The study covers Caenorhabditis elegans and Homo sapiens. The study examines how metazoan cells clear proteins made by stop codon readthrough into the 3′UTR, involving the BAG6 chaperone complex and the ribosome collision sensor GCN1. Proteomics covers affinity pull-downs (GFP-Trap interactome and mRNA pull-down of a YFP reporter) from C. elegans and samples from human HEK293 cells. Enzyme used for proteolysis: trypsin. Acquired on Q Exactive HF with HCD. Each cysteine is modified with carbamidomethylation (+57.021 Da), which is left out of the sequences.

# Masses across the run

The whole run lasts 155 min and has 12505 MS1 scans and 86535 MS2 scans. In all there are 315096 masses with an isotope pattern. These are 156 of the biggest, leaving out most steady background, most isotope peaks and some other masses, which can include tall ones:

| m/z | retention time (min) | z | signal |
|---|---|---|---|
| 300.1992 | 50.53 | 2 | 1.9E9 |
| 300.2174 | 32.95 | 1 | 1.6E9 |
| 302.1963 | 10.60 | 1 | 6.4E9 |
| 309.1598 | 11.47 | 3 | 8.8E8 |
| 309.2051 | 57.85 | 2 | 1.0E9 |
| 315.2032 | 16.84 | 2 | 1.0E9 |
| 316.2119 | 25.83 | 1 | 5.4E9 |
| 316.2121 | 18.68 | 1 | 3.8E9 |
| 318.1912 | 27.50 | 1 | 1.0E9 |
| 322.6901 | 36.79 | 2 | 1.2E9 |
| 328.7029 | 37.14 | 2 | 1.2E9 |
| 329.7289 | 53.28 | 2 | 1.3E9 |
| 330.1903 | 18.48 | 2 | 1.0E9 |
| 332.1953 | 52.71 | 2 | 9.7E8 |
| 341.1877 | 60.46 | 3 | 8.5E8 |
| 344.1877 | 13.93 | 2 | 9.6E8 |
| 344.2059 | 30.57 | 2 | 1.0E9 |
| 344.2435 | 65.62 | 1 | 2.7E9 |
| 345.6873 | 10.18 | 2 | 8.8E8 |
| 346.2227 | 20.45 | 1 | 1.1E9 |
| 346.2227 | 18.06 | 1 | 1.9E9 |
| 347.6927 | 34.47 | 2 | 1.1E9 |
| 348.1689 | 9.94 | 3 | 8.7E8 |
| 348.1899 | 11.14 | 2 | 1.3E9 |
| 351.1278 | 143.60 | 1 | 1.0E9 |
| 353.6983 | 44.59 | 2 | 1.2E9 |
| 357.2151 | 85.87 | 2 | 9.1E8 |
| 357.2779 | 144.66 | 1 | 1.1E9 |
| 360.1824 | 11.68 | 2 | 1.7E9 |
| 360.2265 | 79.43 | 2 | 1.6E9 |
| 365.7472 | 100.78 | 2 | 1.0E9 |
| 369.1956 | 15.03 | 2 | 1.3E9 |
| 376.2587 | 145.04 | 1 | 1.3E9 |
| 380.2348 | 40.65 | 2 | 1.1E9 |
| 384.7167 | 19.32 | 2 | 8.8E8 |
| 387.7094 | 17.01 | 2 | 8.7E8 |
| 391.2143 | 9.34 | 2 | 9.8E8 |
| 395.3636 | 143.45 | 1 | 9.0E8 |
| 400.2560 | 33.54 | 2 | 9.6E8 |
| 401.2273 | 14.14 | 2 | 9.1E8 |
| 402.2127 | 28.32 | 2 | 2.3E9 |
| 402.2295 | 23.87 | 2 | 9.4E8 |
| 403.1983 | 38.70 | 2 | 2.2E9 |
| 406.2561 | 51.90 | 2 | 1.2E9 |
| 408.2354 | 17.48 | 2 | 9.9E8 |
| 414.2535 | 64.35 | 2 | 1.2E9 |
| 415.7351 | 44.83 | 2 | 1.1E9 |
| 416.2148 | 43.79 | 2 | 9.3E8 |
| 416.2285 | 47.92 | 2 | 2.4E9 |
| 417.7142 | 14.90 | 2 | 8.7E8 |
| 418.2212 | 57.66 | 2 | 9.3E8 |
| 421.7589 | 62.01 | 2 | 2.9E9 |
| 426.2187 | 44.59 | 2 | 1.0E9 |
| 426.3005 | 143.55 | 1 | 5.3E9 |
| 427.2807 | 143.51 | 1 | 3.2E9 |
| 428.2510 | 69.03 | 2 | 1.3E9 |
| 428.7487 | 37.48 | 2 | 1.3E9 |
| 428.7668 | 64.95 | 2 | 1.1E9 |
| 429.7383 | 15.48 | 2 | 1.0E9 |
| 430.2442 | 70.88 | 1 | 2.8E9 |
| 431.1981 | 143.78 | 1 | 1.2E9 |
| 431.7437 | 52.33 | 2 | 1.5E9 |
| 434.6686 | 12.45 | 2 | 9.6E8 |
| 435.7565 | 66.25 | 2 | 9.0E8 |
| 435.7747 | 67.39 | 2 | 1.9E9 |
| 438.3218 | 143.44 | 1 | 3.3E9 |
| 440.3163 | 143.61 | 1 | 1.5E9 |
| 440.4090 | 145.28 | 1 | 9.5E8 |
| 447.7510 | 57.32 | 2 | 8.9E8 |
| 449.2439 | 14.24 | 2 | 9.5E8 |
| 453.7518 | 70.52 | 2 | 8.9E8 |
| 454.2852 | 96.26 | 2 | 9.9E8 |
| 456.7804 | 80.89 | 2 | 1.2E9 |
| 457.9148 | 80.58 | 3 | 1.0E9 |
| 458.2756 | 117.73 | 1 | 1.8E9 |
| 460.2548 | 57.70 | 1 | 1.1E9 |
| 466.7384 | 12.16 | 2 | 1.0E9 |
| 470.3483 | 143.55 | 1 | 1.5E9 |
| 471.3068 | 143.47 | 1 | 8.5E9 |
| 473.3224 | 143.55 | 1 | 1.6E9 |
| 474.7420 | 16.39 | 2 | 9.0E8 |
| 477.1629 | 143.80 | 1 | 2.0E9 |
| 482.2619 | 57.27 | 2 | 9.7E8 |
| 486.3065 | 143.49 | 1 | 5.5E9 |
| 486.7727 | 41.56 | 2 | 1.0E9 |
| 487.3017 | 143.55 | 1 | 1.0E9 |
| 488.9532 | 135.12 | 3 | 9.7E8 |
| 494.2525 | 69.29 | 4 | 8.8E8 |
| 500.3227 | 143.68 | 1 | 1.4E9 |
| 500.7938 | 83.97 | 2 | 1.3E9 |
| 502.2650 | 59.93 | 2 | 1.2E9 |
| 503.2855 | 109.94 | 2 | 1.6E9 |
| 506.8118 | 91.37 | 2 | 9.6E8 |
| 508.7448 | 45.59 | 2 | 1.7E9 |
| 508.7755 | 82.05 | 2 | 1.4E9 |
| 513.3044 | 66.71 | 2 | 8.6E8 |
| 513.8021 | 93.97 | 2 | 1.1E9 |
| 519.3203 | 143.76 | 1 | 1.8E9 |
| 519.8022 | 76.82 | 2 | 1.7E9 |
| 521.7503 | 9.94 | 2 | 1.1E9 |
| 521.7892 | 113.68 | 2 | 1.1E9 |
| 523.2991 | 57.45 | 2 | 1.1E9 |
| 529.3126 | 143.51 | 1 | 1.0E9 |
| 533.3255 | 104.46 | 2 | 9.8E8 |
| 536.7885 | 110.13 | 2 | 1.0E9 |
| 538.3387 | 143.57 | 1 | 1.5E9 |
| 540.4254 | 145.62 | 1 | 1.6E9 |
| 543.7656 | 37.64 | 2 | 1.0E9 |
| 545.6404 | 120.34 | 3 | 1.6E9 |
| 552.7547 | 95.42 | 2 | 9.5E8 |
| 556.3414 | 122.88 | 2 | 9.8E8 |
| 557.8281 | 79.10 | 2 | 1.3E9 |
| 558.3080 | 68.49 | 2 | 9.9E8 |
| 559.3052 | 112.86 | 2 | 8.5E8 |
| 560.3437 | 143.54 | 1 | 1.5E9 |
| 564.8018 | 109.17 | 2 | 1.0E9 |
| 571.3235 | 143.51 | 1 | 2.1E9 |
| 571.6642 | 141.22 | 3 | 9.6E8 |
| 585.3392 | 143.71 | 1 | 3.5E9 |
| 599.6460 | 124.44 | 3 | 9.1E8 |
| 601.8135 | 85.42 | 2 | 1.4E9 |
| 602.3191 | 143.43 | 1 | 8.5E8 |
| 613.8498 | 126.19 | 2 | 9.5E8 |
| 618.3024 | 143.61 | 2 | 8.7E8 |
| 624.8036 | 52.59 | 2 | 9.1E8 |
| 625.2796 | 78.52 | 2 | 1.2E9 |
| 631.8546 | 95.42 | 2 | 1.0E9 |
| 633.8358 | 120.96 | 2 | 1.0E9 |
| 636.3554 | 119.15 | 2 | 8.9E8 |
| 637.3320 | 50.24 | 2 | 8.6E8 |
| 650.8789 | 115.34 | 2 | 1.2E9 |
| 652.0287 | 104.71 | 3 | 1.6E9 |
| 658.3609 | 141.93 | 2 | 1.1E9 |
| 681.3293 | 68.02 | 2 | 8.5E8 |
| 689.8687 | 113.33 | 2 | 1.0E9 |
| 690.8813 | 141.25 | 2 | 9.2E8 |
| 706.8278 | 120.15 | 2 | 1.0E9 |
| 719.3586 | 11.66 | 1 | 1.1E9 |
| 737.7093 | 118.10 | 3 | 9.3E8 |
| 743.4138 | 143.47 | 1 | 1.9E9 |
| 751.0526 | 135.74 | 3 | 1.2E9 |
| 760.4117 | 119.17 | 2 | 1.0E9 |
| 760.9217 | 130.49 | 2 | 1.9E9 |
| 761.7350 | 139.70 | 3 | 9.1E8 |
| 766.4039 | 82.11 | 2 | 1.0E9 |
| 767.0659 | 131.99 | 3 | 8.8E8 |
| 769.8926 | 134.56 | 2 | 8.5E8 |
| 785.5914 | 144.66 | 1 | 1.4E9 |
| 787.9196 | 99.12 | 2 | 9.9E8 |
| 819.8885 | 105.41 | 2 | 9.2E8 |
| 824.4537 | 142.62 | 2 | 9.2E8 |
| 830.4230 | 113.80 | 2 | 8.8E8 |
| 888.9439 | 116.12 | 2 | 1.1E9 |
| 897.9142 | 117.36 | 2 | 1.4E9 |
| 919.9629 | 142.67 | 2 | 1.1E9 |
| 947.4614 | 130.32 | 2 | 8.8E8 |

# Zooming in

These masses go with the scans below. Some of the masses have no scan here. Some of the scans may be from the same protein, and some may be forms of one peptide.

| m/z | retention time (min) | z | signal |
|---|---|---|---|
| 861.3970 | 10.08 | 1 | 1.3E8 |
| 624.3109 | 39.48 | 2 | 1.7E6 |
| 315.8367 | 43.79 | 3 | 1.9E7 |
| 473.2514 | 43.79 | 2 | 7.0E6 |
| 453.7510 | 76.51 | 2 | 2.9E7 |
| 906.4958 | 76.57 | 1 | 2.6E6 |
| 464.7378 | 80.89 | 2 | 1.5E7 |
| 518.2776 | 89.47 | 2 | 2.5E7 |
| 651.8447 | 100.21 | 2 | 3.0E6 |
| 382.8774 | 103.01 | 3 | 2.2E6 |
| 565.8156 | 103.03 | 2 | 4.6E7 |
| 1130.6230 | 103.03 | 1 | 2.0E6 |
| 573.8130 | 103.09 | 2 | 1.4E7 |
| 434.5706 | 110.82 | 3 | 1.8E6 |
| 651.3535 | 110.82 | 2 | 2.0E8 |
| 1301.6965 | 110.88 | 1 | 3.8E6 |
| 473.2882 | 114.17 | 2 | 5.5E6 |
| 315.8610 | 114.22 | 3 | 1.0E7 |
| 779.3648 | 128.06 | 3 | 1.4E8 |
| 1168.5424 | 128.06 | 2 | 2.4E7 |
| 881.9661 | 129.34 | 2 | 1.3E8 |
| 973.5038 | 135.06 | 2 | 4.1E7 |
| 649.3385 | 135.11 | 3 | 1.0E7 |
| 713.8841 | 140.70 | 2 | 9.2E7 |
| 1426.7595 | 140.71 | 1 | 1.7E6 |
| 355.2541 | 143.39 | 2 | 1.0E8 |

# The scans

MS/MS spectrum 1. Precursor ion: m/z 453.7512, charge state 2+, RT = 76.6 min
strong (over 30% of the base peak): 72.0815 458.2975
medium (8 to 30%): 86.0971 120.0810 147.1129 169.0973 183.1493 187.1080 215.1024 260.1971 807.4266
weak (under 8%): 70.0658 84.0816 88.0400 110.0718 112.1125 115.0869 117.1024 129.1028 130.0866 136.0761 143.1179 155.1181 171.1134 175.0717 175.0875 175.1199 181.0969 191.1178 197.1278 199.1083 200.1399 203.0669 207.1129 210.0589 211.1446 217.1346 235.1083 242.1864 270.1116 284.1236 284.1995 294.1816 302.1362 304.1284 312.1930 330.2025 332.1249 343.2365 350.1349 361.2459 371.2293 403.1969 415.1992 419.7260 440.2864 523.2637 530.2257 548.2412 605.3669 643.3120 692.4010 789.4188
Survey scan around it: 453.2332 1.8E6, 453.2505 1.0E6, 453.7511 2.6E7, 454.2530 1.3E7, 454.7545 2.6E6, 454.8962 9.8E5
Leading candidate: VN(+0.98)SFPTLK 99%
Annotated peaks:
immonium V	72.0815
y4	458.2975
y7	807.4266
immonium F	120.0810
immonium L/I	86.0971
a2	187.1080
b2	215.1024
y2	260.1971
y1	147.1129
y6	692.4010
y5-H2O^2+	294.1816
int. PT	199.1083
int. PT-H2O	181.0969
immonium P	70.0658
y1-H2O	129.1028
int. SF-CO	207.1129
y5	605.3669
y4-H2O	440.2864
immonium K-NH3	84.0816
y1-NH3	130.0866
int. PTL	312.1930
int. N(+0.98)SF-H2O	332.1249
y7-H2O	789.4188
int. PT-CO	171.1134
y3	361.2459
int. N(+0.98)S	203.0669
int. SF	235.1083
b3	302.1362
int. N(+0.98)SF	350.1349
y2-H2O	242.1864
y3-H2O	343.2365
int. N(+0.98)S-CO	175.0717
b3-H2O	284.1236

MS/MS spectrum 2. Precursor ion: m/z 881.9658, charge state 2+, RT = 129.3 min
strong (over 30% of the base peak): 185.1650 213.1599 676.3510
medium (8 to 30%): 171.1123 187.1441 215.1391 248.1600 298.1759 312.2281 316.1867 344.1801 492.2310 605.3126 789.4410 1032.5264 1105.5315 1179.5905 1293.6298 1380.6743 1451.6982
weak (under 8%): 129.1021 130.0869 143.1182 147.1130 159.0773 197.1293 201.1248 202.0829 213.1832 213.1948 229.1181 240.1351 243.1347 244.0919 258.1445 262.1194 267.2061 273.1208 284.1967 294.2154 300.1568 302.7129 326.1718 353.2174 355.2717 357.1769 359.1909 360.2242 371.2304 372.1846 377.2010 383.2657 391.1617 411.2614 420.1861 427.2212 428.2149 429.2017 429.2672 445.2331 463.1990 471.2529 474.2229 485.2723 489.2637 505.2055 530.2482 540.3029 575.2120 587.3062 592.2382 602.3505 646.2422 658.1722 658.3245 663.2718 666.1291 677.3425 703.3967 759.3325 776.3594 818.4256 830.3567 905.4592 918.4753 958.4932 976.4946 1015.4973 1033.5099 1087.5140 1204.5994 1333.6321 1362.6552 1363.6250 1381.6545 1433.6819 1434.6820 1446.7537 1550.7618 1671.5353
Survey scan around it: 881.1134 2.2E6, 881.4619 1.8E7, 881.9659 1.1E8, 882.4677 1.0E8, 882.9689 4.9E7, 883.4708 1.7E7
Leading candidate: VLVASNFNEIALDETK 99%
Annotated peaks:
b2	213.1599
a2	185.1650
y6	676.3510
b3	312.2281
y13	1451.6982
y4	492.2310
y12	1380.6743
y5	605.3126
y9	1032.5264
y7	789.4410
y2	248.1600
y10	1179.5905
int. VA	171.1123
y11	1293.6298
y14	1550.7618
y3	377.2010
y8	918.4753
y3-H2O	359.1909
int. VA-CO	143.1182
b4	383.2657
int. LVA	284.1967
int. VAS	258.1445
y1	147.1130
y1-H2O	129.1021
int. VAS-H2O	240.1351
int. SN	202.0829
int. NE	244.0919
int. NEIA	428.2149
int. ASN	273.1208
int. LD	229.1181
y13-NH3	1434.6820
int. NFNE	505.2055
y1-NH3	130.0869
int. EI	243.1347
y4-H2O	474.2229
y12-NH3	1363.6250
int. VASN	372.1846
int. AS	159.0773
int. FNE	391.1617
int. NF	262.1194
y12-H2O	1362.6552
int. NEI	357.1769
y5-H2O	587.3062
a4	355.2717
int. ASNF	420.1861
b3-H2O	294.2154
y13-H2O	1433.6819
int. LVAS	371.2304
int. LD-CO	201.1248
y9-NH3	1015.4973
int. ALD	300.1568
Further peaks fit a co-eluting peptide: TITLEVEASDTIENVK (2+), giving b2 215.1391, b3 316.1867, y3 360.2242, b4 429.2672, y4 489.2637, y5 602.3505, y6 703.3967, y7 818.4256, y8 905.4592, y9 976.4946, y10 1105.5315, y11 1204.5994

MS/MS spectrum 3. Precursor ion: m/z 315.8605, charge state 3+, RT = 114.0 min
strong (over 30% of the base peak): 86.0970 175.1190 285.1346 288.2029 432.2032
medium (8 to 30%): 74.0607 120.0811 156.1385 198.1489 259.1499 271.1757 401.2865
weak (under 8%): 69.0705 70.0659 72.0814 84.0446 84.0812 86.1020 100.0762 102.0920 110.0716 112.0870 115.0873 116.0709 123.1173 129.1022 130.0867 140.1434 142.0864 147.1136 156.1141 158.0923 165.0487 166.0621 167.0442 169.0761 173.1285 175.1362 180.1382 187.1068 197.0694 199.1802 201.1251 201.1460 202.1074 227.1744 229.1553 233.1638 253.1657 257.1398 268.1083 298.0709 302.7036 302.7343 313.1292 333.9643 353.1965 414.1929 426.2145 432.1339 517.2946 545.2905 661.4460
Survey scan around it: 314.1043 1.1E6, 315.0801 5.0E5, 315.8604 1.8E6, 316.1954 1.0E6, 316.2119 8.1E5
Leading candidate: FHFLIIR 90%
Annotated peaks:
immonium L/I	86.0970
y2	288.2029
b2	285.1346
b3	432.2032
y1	175.1190
immonium F	120.0811
y3	401.2865
y2-NH3	271.1757
immonium H	110.0716
int. LI-CO	199.1802
y1-NH3	158.0923
a2	257.1398
b4	545.2905
b3-H2O	414.1929
a4	517.2946
y3^2+	201.1460
immonium R-NH3	112.0870
int. LI	227.1744
y5	661.4460

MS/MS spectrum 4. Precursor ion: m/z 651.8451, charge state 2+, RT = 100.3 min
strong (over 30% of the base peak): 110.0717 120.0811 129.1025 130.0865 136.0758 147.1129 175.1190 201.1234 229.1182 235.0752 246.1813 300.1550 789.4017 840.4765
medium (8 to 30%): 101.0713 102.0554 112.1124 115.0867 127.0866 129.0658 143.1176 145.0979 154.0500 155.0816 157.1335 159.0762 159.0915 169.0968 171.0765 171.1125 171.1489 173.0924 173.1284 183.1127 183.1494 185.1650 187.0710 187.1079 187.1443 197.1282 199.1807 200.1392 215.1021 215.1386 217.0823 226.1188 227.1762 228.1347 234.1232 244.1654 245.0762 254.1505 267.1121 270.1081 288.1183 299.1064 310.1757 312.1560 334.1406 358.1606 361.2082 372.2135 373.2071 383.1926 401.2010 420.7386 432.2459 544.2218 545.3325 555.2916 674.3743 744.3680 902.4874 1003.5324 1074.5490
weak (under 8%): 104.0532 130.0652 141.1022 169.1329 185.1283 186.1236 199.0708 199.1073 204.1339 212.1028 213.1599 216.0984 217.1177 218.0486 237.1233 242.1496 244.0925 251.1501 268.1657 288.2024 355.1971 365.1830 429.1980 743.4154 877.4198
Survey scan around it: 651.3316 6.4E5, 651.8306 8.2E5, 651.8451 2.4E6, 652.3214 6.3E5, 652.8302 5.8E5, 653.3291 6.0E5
Leading candidate: LDATLN(+0.98)ELADVK 99%
Annotated peaks:
b2	229.1182
y1	147.1129
a2	201.1234
y1-H2O	129.1025
y7	789.4017
y1-NH3	130.0865
y2	246.1813
b3	300.1550
immonium E	102.0554
b4-H2O	383.1926
y8	902.4874
int. DAT-H2O	270.1081
y6	674.3743
y3	361.2082
y5	545.3325
int. DAT	288.1183
b4	401.2010
y9	1003.5324
int. LN(+0.98)E	358.1606
y4	432.2459
a4	373.2071
int. N(+0.98)ELA	429.1980

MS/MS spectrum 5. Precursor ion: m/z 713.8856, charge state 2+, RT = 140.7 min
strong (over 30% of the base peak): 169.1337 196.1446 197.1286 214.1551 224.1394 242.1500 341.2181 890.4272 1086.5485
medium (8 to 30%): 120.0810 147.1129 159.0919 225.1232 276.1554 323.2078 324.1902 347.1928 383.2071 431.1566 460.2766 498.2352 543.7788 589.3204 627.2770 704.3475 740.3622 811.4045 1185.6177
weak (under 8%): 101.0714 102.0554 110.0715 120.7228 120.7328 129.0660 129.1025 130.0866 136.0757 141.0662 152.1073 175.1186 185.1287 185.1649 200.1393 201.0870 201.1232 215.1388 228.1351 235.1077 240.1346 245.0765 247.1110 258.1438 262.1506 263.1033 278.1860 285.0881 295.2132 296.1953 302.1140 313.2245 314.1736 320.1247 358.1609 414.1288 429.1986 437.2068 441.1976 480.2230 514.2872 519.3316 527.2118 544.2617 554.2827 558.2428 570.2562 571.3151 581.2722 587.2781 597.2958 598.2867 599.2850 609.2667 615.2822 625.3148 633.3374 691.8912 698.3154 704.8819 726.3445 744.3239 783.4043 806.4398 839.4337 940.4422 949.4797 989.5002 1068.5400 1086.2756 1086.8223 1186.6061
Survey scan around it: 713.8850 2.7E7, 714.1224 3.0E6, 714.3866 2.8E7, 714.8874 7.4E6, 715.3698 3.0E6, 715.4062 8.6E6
Leading candidate: QLVPVWDELAEK 99%
Annotated peaks:
a2	214.1551
b2	242.1500
int. VP	197.1286
b2-H2O	224.1394
b3	341.2181
y9	1086.5485
int. VP-CO	169.1337
y7	890.4272
b3-H2O	323.2078
int. PVWD	498.2352
int. PVWDE	627.2770
b3-NH3	324.1902
b2-NH3	225.1232
y5	589.3204
y3	347.1928
int. PVWDEL	740.3622
y4	460.2766
y6	704.3475
y1	147.1129
int. WDE	431.1566
y9^2+	543.7788
immonium W	159.0919
int. PVW	383.2071
y2	276.1554
y10	1185.6177
y8	989.5002
y1-H2O	129.1025
y2-H2O	258.1438
int. VPV	296.1953
int. DELA	429.1986
int. DEL	358.1609
y1-NH3	130.0866
a1	101.0714
int. WD	302.1140
y5-H2O	571.3151
int. ELA	314.1736
int. DE	245.0765
immonium E	102.0554
int. AE	201.0870
y9-H2O	1068.5400
b8-H2O	949.4797
int. LA	185.1287
y7-NH3^2+	437.2068
parent-H2O^2+	704.8819
b5-H2O	519.3316
a3	313.2245

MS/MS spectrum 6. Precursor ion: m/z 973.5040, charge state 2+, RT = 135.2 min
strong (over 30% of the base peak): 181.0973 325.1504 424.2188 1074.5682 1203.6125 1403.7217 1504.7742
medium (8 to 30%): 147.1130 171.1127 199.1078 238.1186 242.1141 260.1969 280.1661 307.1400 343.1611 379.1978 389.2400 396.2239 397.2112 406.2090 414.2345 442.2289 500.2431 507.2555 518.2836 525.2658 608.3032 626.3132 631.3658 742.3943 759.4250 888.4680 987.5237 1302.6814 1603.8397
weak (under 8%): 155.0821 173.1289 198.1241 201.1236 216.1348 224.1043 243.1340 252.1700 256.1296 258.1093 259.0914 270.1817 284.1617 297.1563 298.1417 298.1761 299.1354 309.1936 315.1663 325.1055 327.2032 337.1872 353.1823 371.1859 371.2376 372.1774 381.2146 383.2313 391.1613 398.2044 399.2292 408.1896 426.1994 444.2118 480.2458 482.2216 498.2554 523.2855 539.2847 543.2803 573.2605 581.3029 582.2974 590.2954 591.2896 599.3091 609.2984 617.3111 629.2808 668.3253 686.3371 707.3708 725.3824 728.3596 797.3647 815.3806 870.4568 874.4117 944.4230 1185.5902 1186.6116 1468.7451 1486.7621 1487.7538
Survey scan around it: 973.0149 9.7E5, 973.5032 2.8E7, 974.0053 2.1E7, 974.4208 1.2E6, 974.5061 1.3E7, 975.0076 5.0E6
Leading candidate: SGPTVTTVESVEQLEELK 99%
Annotated peaks:
b4-H2O	325.1504
y13	1504.7742
b5-H2O	424.2188
y10	1203.6125
int. PT-H2O	181.0973
y12	1403.7217
y9	1074.5682
int. GPT-H2O	238.1186
y11	1302.6814
int. PT	199.1078
b4	343.1611
y4	518.2836
y5	631.3658
y7	888.4680
a5	414.2345
int. PT-CO	171.1127
b5	442.2289
y6	759.4250
y2	260.1969
int. PTV-H2O	280.1661
b6-H2O	525.2658
y14	1603.8397
y1	147.1130
b7-H2O	626.3132
b3	242.1141
y6-NH3	742.3943
y3	389.2400
a4	315.1663
int. GPT	256.1296
int. PTV	298.1761
b8-H2O	725.3824
int. TV	201.1236
b6	543.2803
y13-NH3	1487.7538
y10-H2O	1185.5902
int. LEE	372.1774
int. LE	243.1340
y13-H2O	1486.7621
int. EQ	258.1093
int. SVEQ	444.2118
y7-H2O	870.4568
b3-H2O	224.1043
int. GP	155.0821
int. EE	259.0914
int. TV-CO	173.1289

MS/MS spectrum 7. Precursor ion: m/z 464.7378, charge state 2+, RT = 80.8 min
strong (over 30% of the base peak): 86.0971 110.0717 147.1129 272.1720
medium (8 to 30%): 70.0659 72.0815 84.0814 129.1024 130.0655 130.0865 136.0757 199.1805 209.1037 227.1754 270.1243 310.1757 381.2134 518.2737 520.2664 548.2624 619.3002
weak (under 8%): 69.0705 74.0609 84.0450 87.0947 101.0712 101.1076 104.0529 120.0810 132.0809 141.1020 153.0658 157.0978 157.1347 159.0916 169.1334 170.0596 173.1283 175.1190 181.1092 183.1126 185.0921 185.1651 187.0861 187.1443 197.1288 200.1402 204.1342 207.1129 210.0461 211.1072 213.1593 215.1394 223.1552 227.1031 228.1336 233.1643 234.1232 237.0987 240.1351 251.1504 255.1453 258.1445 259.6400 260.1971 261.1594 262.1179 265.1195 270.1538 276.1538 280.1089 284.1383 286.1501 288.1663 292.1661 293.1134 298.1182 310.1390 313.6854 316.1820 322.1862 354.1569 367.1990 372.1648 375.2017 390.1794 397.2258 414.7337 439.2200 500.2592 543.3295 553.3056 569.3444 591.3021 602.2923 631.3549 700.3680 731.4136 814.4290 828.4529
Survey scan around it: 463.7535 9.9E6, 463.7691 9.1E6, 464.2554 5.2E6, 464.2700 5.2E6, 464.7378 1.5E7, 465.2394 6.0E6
Leading candidate: (-17.03)-QWLHAYK 99%
Annotated peaks:
immonium L/I	86.0971
immonium H	110.0717
y1	147.1129
y1-H2O	129.1024
y1-NH3	130.0865
immonium K-NH3	84.0814
int. HA	209.1037
b4	548.2624
y3	381.2134
a2	270.1243
immonium Y	136.0757
y2	310.1757
y4	518.2737
a4	520.2664
b5	619.3002
y4^2+	259.6400
int. LH	251.1504
int. LHA	322.1862
int. HA-CO	181.1092
int. LH-CO	223.1552
y5^2+	316.1820
y5	631.3549
int. HAY	372.1648
b2	298.1182
a1	84.0450
immonium W	159.0916
immonium Q	101.0712
y2-H2O	292.1661
y4-H2O	500.2592
immonium K	101.1076
a5	591.3021
b2-H2O	280.1089

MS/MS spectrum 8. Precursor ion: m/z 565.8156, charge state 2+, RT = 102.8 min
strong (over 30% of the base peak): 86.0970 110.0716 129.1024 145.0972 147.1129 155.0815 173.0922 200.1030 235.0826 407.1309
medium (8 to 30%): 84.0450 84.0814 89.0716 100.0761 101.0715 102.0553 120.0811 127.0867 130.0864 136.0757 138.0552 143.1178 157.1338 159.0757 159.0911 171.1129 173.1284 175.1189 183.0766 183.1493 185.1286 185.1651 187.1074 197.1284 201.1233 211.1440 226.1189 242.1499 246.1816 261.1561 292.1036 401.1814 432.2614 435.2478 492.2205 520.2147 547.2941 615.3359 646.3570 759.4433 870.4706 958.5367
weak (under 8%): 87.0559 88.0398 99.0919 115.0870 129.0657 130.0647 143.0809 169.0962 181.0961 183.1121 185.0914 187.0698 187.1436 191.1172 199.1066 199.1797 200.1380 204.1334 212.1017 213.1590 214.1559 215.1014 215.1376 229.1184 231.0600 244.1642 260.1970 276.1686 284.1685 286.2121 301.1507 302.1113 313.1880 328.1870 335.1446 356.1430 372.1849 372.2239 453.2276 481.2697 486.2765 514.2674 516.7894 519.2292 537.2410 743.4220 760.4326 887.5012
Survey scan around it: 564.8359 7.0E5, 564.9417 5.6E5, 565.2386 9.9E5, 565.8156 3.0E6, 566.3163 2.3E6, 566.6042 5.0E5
Leading candidate: ATAQIVDWVK 99%
Annotated peaks:
immonium L/I	86.0970
y1-H2O	129.1024
y1	147.1129
b2-H2O	155.0815
b2	173.0922
a2	145.0972
b3-H2O	226.1189
immonium K-NH3	84.0814
y5	646.3570
y6	759.4433
y1-NH3	130.0864
immonium Q	101.0715
immonium W	159.0911
y3	432.2614
immonium Q-NH3	84.0450
y4	547.2941
y2	246.1816
int. VDW	401.1814
y7-NH3	870.4706
y8	958.5367
y7-H2O^2+	435.2478
int. IVD	328.1870
int. AQI	313.1880
y7	887.5012
int. TAQ	301.1507
immonium D	88.0398
int. IVDW	514.2674
b4	372.1849

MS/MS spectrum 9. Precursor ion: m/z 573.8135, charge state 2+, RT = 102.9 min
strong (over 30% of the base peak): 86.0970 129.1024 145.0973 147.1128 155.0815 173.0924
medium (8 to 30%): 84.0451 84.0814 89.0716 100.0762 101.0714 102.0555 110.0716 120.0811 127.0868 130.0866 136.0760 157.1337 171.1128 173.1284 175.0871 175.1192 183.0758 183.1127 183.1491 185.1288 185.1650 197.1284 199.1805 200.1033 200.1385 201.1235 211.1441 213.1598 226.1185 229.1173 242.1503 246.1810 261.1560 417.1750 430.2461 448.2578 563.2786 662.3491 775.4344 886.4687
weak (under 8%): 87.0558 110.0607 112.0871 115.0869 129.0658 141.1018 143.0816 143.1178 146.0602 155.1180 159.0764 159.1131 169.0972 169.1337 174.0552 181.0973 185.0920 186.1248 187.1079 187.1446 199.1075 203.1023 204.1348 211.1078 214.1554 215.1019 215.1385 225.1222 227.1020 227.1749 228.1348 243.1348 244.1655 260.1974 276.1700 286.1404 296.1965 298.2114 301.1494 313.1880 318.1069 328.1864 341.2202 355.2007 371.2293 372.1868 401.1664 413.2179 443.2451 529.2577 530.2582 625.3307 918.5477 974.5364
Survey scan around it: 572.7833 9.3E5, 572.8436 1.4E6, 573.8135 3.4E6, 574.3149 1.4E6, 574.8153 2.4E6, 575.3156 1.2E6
Compared with scan 8, the neutral mass is about 16.00 Da heavier. Recurring here: that scan's b2, b4, y1 and y2. Moved by the same mass: scan 8's y3 to 448.2578, y4 to 563.2786, y5 to 662.3491, y6 to 775.4344, y8 to 974.5364.
Leading candidate: ATAQIVDW(+15.99)VK 90%
Annotated peaks:
immonium L/I	86.0970
a2	145.0973
b2	173.0924
y1-H2O	129.1024
y1	147.1128
b2-H2O	155.0815
b3-H2O	226.1185
immonium Q	101.0714
immonium K-NH3	84.0814
y6	775.4344
y1-NH3	130.0866
y5	662.3491
immonium Q-NH3	84.0451
y4	563.2786
int. VDW(+15.99)	417.1750
y2	246.1810
y7-NH3	886.4687
y3-H2O	430.2461
y3	448.2578
int. AQI	313.1880
y8	974.5364
b4	372.1868
y7-H2O^2+	443.2451
int. TAQ	301.1494
int. IVDW(+15.99)	530.2582
int. IVD	328.1864
int. QIV	341.2202

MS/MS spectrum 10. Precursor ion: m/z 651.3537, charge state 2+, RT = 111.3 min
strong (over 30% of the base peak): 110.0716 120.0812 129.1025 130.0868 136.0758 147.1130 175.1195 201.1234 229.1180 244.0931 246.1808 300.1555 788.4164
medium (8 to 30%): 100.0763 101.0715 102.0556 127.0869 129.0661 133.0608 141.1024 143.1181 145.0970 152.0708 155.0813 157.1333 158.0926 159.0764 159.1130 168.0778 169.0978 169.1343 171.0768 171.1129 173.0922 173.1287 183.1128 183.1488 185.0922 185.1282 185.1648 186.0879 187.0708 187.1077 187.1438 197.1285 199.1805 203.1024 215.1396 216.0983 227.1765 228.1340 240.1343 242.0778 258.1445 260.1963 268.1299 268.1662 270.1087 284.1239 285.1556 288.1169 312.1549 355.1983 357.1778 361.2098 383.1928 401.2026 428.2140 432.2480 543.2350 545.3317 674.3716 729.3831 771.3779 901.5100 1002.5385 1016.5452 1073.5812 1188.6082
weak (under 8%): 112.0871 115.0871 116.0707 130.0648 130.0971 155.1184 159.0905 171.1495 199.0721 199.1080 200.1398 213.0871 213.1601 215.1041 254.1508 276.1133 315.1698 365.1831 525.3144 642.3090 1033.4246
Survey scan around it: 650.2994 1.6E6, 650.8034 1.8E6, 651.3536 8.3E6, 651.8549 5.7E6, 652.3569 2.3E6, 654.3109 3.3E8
Relative to scan 4, the neutral mass is about 0.98 Da lighter. Recurring here: scan 4's b3, b4, y1, y2, y3, y4, y5 and y6. Moved by the same mass: scan 4's y7 to 788.4164, y8 to 901.5100, y9 to 1002.5385.
Leading candidate: LDATLNELADVK 99%
Annotated peaks:
b2	229.1180
a2	201.1234
y1	147.1130
y1-H2O	129.1025
y2	246.1808
y1-NH3	130.0868
y7	788.4164
b3	300.1555
b4-H2O	383.1928
y8	901.5100
immonium E	102.0556
int. LNE	357.1778
y4	432.2480
y3	361.2098
y5	545.3317
int. DAT-H2O	270.1087
y9	1002.5385
y10	1073.5812
int. DAT	288.1169
y6	674.3716
b4	401.2026
y11	1188.6082
int. NELA	428.2140
y7-NH3	771.3779

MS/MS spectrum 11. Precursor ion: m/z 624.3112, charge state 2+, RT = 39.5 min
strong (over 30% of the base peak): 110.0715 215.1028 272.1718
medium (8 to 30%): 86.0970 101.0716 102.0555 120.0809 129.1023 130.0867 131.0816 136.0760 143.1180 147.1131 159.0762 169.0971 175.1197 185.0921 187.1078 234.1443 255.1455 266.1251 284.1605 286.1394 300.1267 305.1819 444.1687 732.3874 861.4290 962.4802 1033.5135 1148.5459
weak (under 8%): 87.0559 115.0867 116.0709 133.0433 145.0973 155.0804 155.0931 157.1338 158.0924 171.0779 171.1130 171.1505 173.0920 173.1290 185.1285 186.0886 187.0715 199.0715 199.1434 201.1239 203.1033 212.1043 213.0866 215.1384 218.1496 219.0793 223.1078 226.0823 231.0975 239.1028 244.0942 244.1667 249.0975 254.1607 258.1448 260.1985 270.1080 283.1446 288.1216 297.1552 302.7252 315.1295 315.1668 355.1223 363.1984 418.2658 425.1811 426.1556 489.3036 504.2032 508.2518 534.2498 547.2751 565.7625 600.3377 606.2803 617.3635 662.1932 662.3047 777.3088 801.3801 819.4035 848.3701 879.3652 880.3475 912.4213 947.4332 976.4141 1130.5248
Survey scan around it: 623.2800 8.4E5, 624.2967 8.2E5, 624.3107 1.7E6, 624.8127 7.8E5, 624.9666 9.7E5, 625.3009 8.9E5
Leading candidate: VDATEN(+0.98)QALASK 98%
Annotated peaks:
b2	215.1028
y1-H2O	129.1023
a2	187.1078
y1	147.1131
immonium L/I	86.0970
immonium Q	101.0716
y3	305.1819
y1-NH3	130.0867
y7	732.3874
y2	234.1443
y8	861.4290
y10	1033.5135
y9	962.4802
immonium E	102.0555
b3	286.1394
y11	1148.5459
y5	489.3036
int. N(+0.98)QA	315.1295
int. DAT-H2O	270.1080
y4	418.2658
a3	258.1448
y6	617.3635
y11-H2O	1130.5248
y6-NH3	600.3377
y10-H2O^2+	508.2518
int. DAT	288.1216

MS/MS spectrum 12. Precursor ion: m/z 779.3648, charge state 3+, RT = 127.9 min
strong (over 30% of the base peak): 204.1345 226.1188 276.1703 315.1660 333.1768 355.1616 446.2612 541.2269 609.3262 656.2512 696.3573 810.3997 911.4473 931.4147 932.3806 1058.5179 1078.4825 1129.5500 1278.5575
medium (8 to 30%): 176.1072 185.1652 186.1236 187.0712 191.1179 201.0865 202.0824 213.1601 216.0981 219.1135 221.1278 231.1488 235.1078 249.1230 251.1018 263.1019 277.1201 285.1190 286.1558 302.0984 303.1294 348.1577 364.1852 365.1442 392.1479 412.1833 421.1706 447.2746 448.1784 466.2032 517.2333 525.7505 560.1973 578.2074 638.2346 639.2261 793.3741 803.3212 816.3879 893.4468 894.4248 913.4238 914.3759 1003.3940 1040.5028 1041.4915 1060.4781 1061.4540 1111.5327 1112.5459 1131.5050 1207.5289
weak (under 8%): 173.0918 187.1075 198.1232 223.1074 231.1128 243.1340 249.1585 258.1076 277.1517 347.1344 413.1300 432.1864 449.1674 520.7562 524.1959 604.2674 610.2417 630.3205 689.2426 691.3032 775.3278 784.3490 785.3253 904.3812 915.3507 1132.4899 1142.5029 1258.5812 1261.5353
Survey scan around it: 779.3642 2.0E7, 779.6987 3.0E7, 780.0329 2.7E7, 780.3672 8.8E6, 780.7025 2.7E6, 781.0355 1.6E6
Leading candidate: FKPQEGEDFEAFTNSYLEGK 99%
Annotated peaks:
y8	911.4473
y2	204.1345
int. PQEGED	656.2512
y4	446.2612
y7	810.3997
y3-H2O	315.1660
b8	931.4147
y3	333.1768
y9	1058.5179
int. PQ	226.1188
b2	276.1703
y6	696.3573
int. PQE	355.1616
y10	1129.5500
y5	609.3262
b11	1278.5575
b9	1078.4825
int. PQEGE	541.2269
int. DF-CO	235.1078
int. AF-CO	191.1179
b10	1207.5289
int. FE	277.1201
int. FT	249.1230
int. FT-CO	221.1278
int. NSY	365.1442
y8-NH3	894.4248
b9-H2O	1060.4781
int. TNS-H2O	285.1190
int. TN	216.0981
int. AF	219.1135
y2-H2O	186.1236
y7-NH3	793.3741
int. TNS	303.1294
y9-H2O	1040.5028
b9-NH3	1061.4540
int. PQEG	412.1833
int. DF	263.1019
int. SY	251.1018
int. FEA	348.1577
int. NS	202.0824
int. EG	187.0712
int. EA	201.0865
int. EDF	392.1479
int. GED	302.0984
y10-H2O M+1	1112.5459
y9-NH3	1041.4915
b7	816.3879
y10-H2O	1111.5327
int. SYL	364.1852
int. PQ-CO	198.1232
int. LE	243.1340
b11-NH3	1261.5353
int. QE	258.1076
y2-NH3	187.1075
b10^2+	604.2674
int. FT-H2O	231.1128
int. SY-CO	223.1074
int. NSY-H2O	347.1344
int. EA-CO	173.0918
y9-H2O^2+	520.7562
int. GEDF	449.1674
b5	630.3205

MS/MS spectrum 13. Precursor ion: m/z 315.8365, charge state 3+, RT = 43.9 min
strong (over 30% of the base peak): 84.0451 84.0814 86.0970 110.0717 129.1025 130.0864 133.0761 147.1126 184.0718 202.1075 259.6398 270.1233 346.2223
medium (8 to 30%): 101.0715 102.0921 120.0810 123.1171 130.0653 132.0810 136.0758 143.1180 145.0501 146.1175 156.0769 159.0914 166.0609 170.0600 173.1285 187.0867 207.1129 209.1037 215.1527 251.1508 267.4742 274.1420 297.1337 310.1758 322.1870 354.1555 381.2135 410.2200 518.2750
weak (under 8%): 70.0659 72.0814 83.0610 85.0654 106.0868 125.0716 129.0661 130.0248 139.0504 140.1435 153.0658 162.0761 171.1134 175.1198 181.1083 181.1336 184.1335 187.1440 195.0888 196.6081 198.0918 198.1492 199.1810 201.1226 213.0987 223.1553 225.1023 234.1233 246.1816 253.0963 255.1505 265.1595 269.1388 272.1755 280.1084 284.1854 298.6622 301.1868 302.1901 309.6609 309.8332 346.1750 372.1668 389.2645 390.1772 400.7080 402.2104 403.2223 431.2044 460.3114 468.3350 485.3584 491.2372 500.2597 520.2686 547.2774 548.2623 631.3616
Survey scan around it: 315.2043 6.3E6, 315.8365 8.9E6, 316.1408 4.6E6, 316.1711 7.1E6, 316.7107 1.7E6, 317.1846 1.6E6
Relative to scan 7, this peptide measures about 17.03 Da heavier. Recurring here: that scan's y1, y2, y3, y4, y4^2+ and y5.
Leading candidate: QWLHAYK 99%
Annotated peaks:
immonium L/I	86.0970
immonium H	110.0717
immonium K-NH3	84.0814
y4^2+	259.6398
y1	147.1126
y1-H2O	129.1025
immonium Q-NH3	84.0451
y1-NH3	130.0864
immonium Y	136.0758
y3	381.2135
immonium W	159.0914
y2	310.1758
b4-H2O^2+	274.1420
int. LHA	322.1870
y4	518.2750
b2-H2O	297.1337
a1	101.0715
b3-H2O	410.2200
b4-NH3	548.2623
int. HAY	372.1668
parent-H2O^3+	309.8332
y6-NH3^2+	400.7080
y4-H2O	500.2597
b4-H2O	547.2774
b5-H2O^2+	309.6609
y5	631.3616

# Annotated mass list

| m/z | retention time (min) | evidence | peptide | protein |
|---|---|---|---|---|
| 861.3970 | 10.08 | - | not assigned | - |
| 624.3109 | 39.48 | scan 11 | VDATEN(+0.98)QALASK | pdi-1 |
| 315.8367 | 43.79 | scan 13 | QWLHAYK | pdi-1 |
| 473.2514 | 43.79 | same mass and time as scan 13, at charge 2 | QWLHAYK | pdi-1 |
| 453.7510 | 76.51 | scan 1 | VN(+0.98)SFPTLK | pdi-1 |
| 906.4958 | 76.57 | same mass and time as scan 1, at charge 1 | VN(+0.98)SFPTLK | pdi-1 |
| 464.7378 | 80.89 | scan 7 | (-17.03)-QWLHAYK | pdi-1 |
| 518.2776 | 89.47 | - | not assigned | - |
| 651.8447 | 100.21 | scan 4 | LDATLN(+0.98)ELADVK | pdi-1 |
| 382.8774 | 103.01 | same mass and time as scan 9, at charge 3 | ATAQIVDW(+15.99)VK | pdi-1 |
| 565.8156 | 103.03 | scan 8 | ATAQIVDWVK | pdi-1 |
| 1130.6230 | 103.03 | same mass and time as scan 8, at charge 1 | ATAQIVDWVK | pdi-1 |
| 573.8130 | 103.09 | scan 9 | ATAQIVDW(+15.99)VK | pdi-1 |
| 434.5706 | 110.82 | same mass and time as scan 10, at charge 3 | LDATLNELADVK | pdi-1 |
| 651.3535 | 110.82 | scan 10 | LDATLNELADVK | pdi-1 |
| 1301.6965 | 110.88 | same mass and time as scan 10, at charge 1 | LDATLNELADVK | pdi-1 |
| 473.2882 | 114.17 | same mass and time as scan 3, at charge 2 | FHFLIIR | pdi-1 |
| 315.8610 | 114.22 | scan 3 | FHFLIIR | pdi-1 |
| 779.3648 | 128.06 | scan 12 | FKPQEGEDFEAFTNSYLEGK | pdi-1 |
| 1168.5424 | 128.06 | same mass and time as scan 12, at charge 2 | FKPQEGEDFEAFTNSYLEGK | pdi-1 |
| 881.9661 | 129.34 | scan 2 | VLVASNFNEIALDETK | pdi-1 |
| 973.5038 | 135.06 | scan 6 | SGPTVTTVESVEQLEELK | pdi-1 |
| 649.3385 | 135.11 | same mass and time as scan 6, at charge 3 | SGPTVTTVESVEQLEELK | pdi-1 |
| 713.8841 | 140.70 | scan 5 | QLVPVWDELAEK | pdi-1 |
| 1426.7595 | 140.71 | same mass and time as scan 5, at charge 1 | QLVPVWDELAEK | pdi-1 |
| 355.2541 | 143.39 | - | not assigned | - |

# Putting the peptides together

- Scans 1, 2, 3, 4, 5, 6, 7, 8, 9, 10, 11, 12 and 13: 10 peptides of Protein disulfide-isomerase 1 (pdi-1, Q17967). These scans cover residues 81-92, 117-126, 129-146, 227-233, 256-262, 327-346, 367-382, 398-409 and 421-440 of its 485 residues.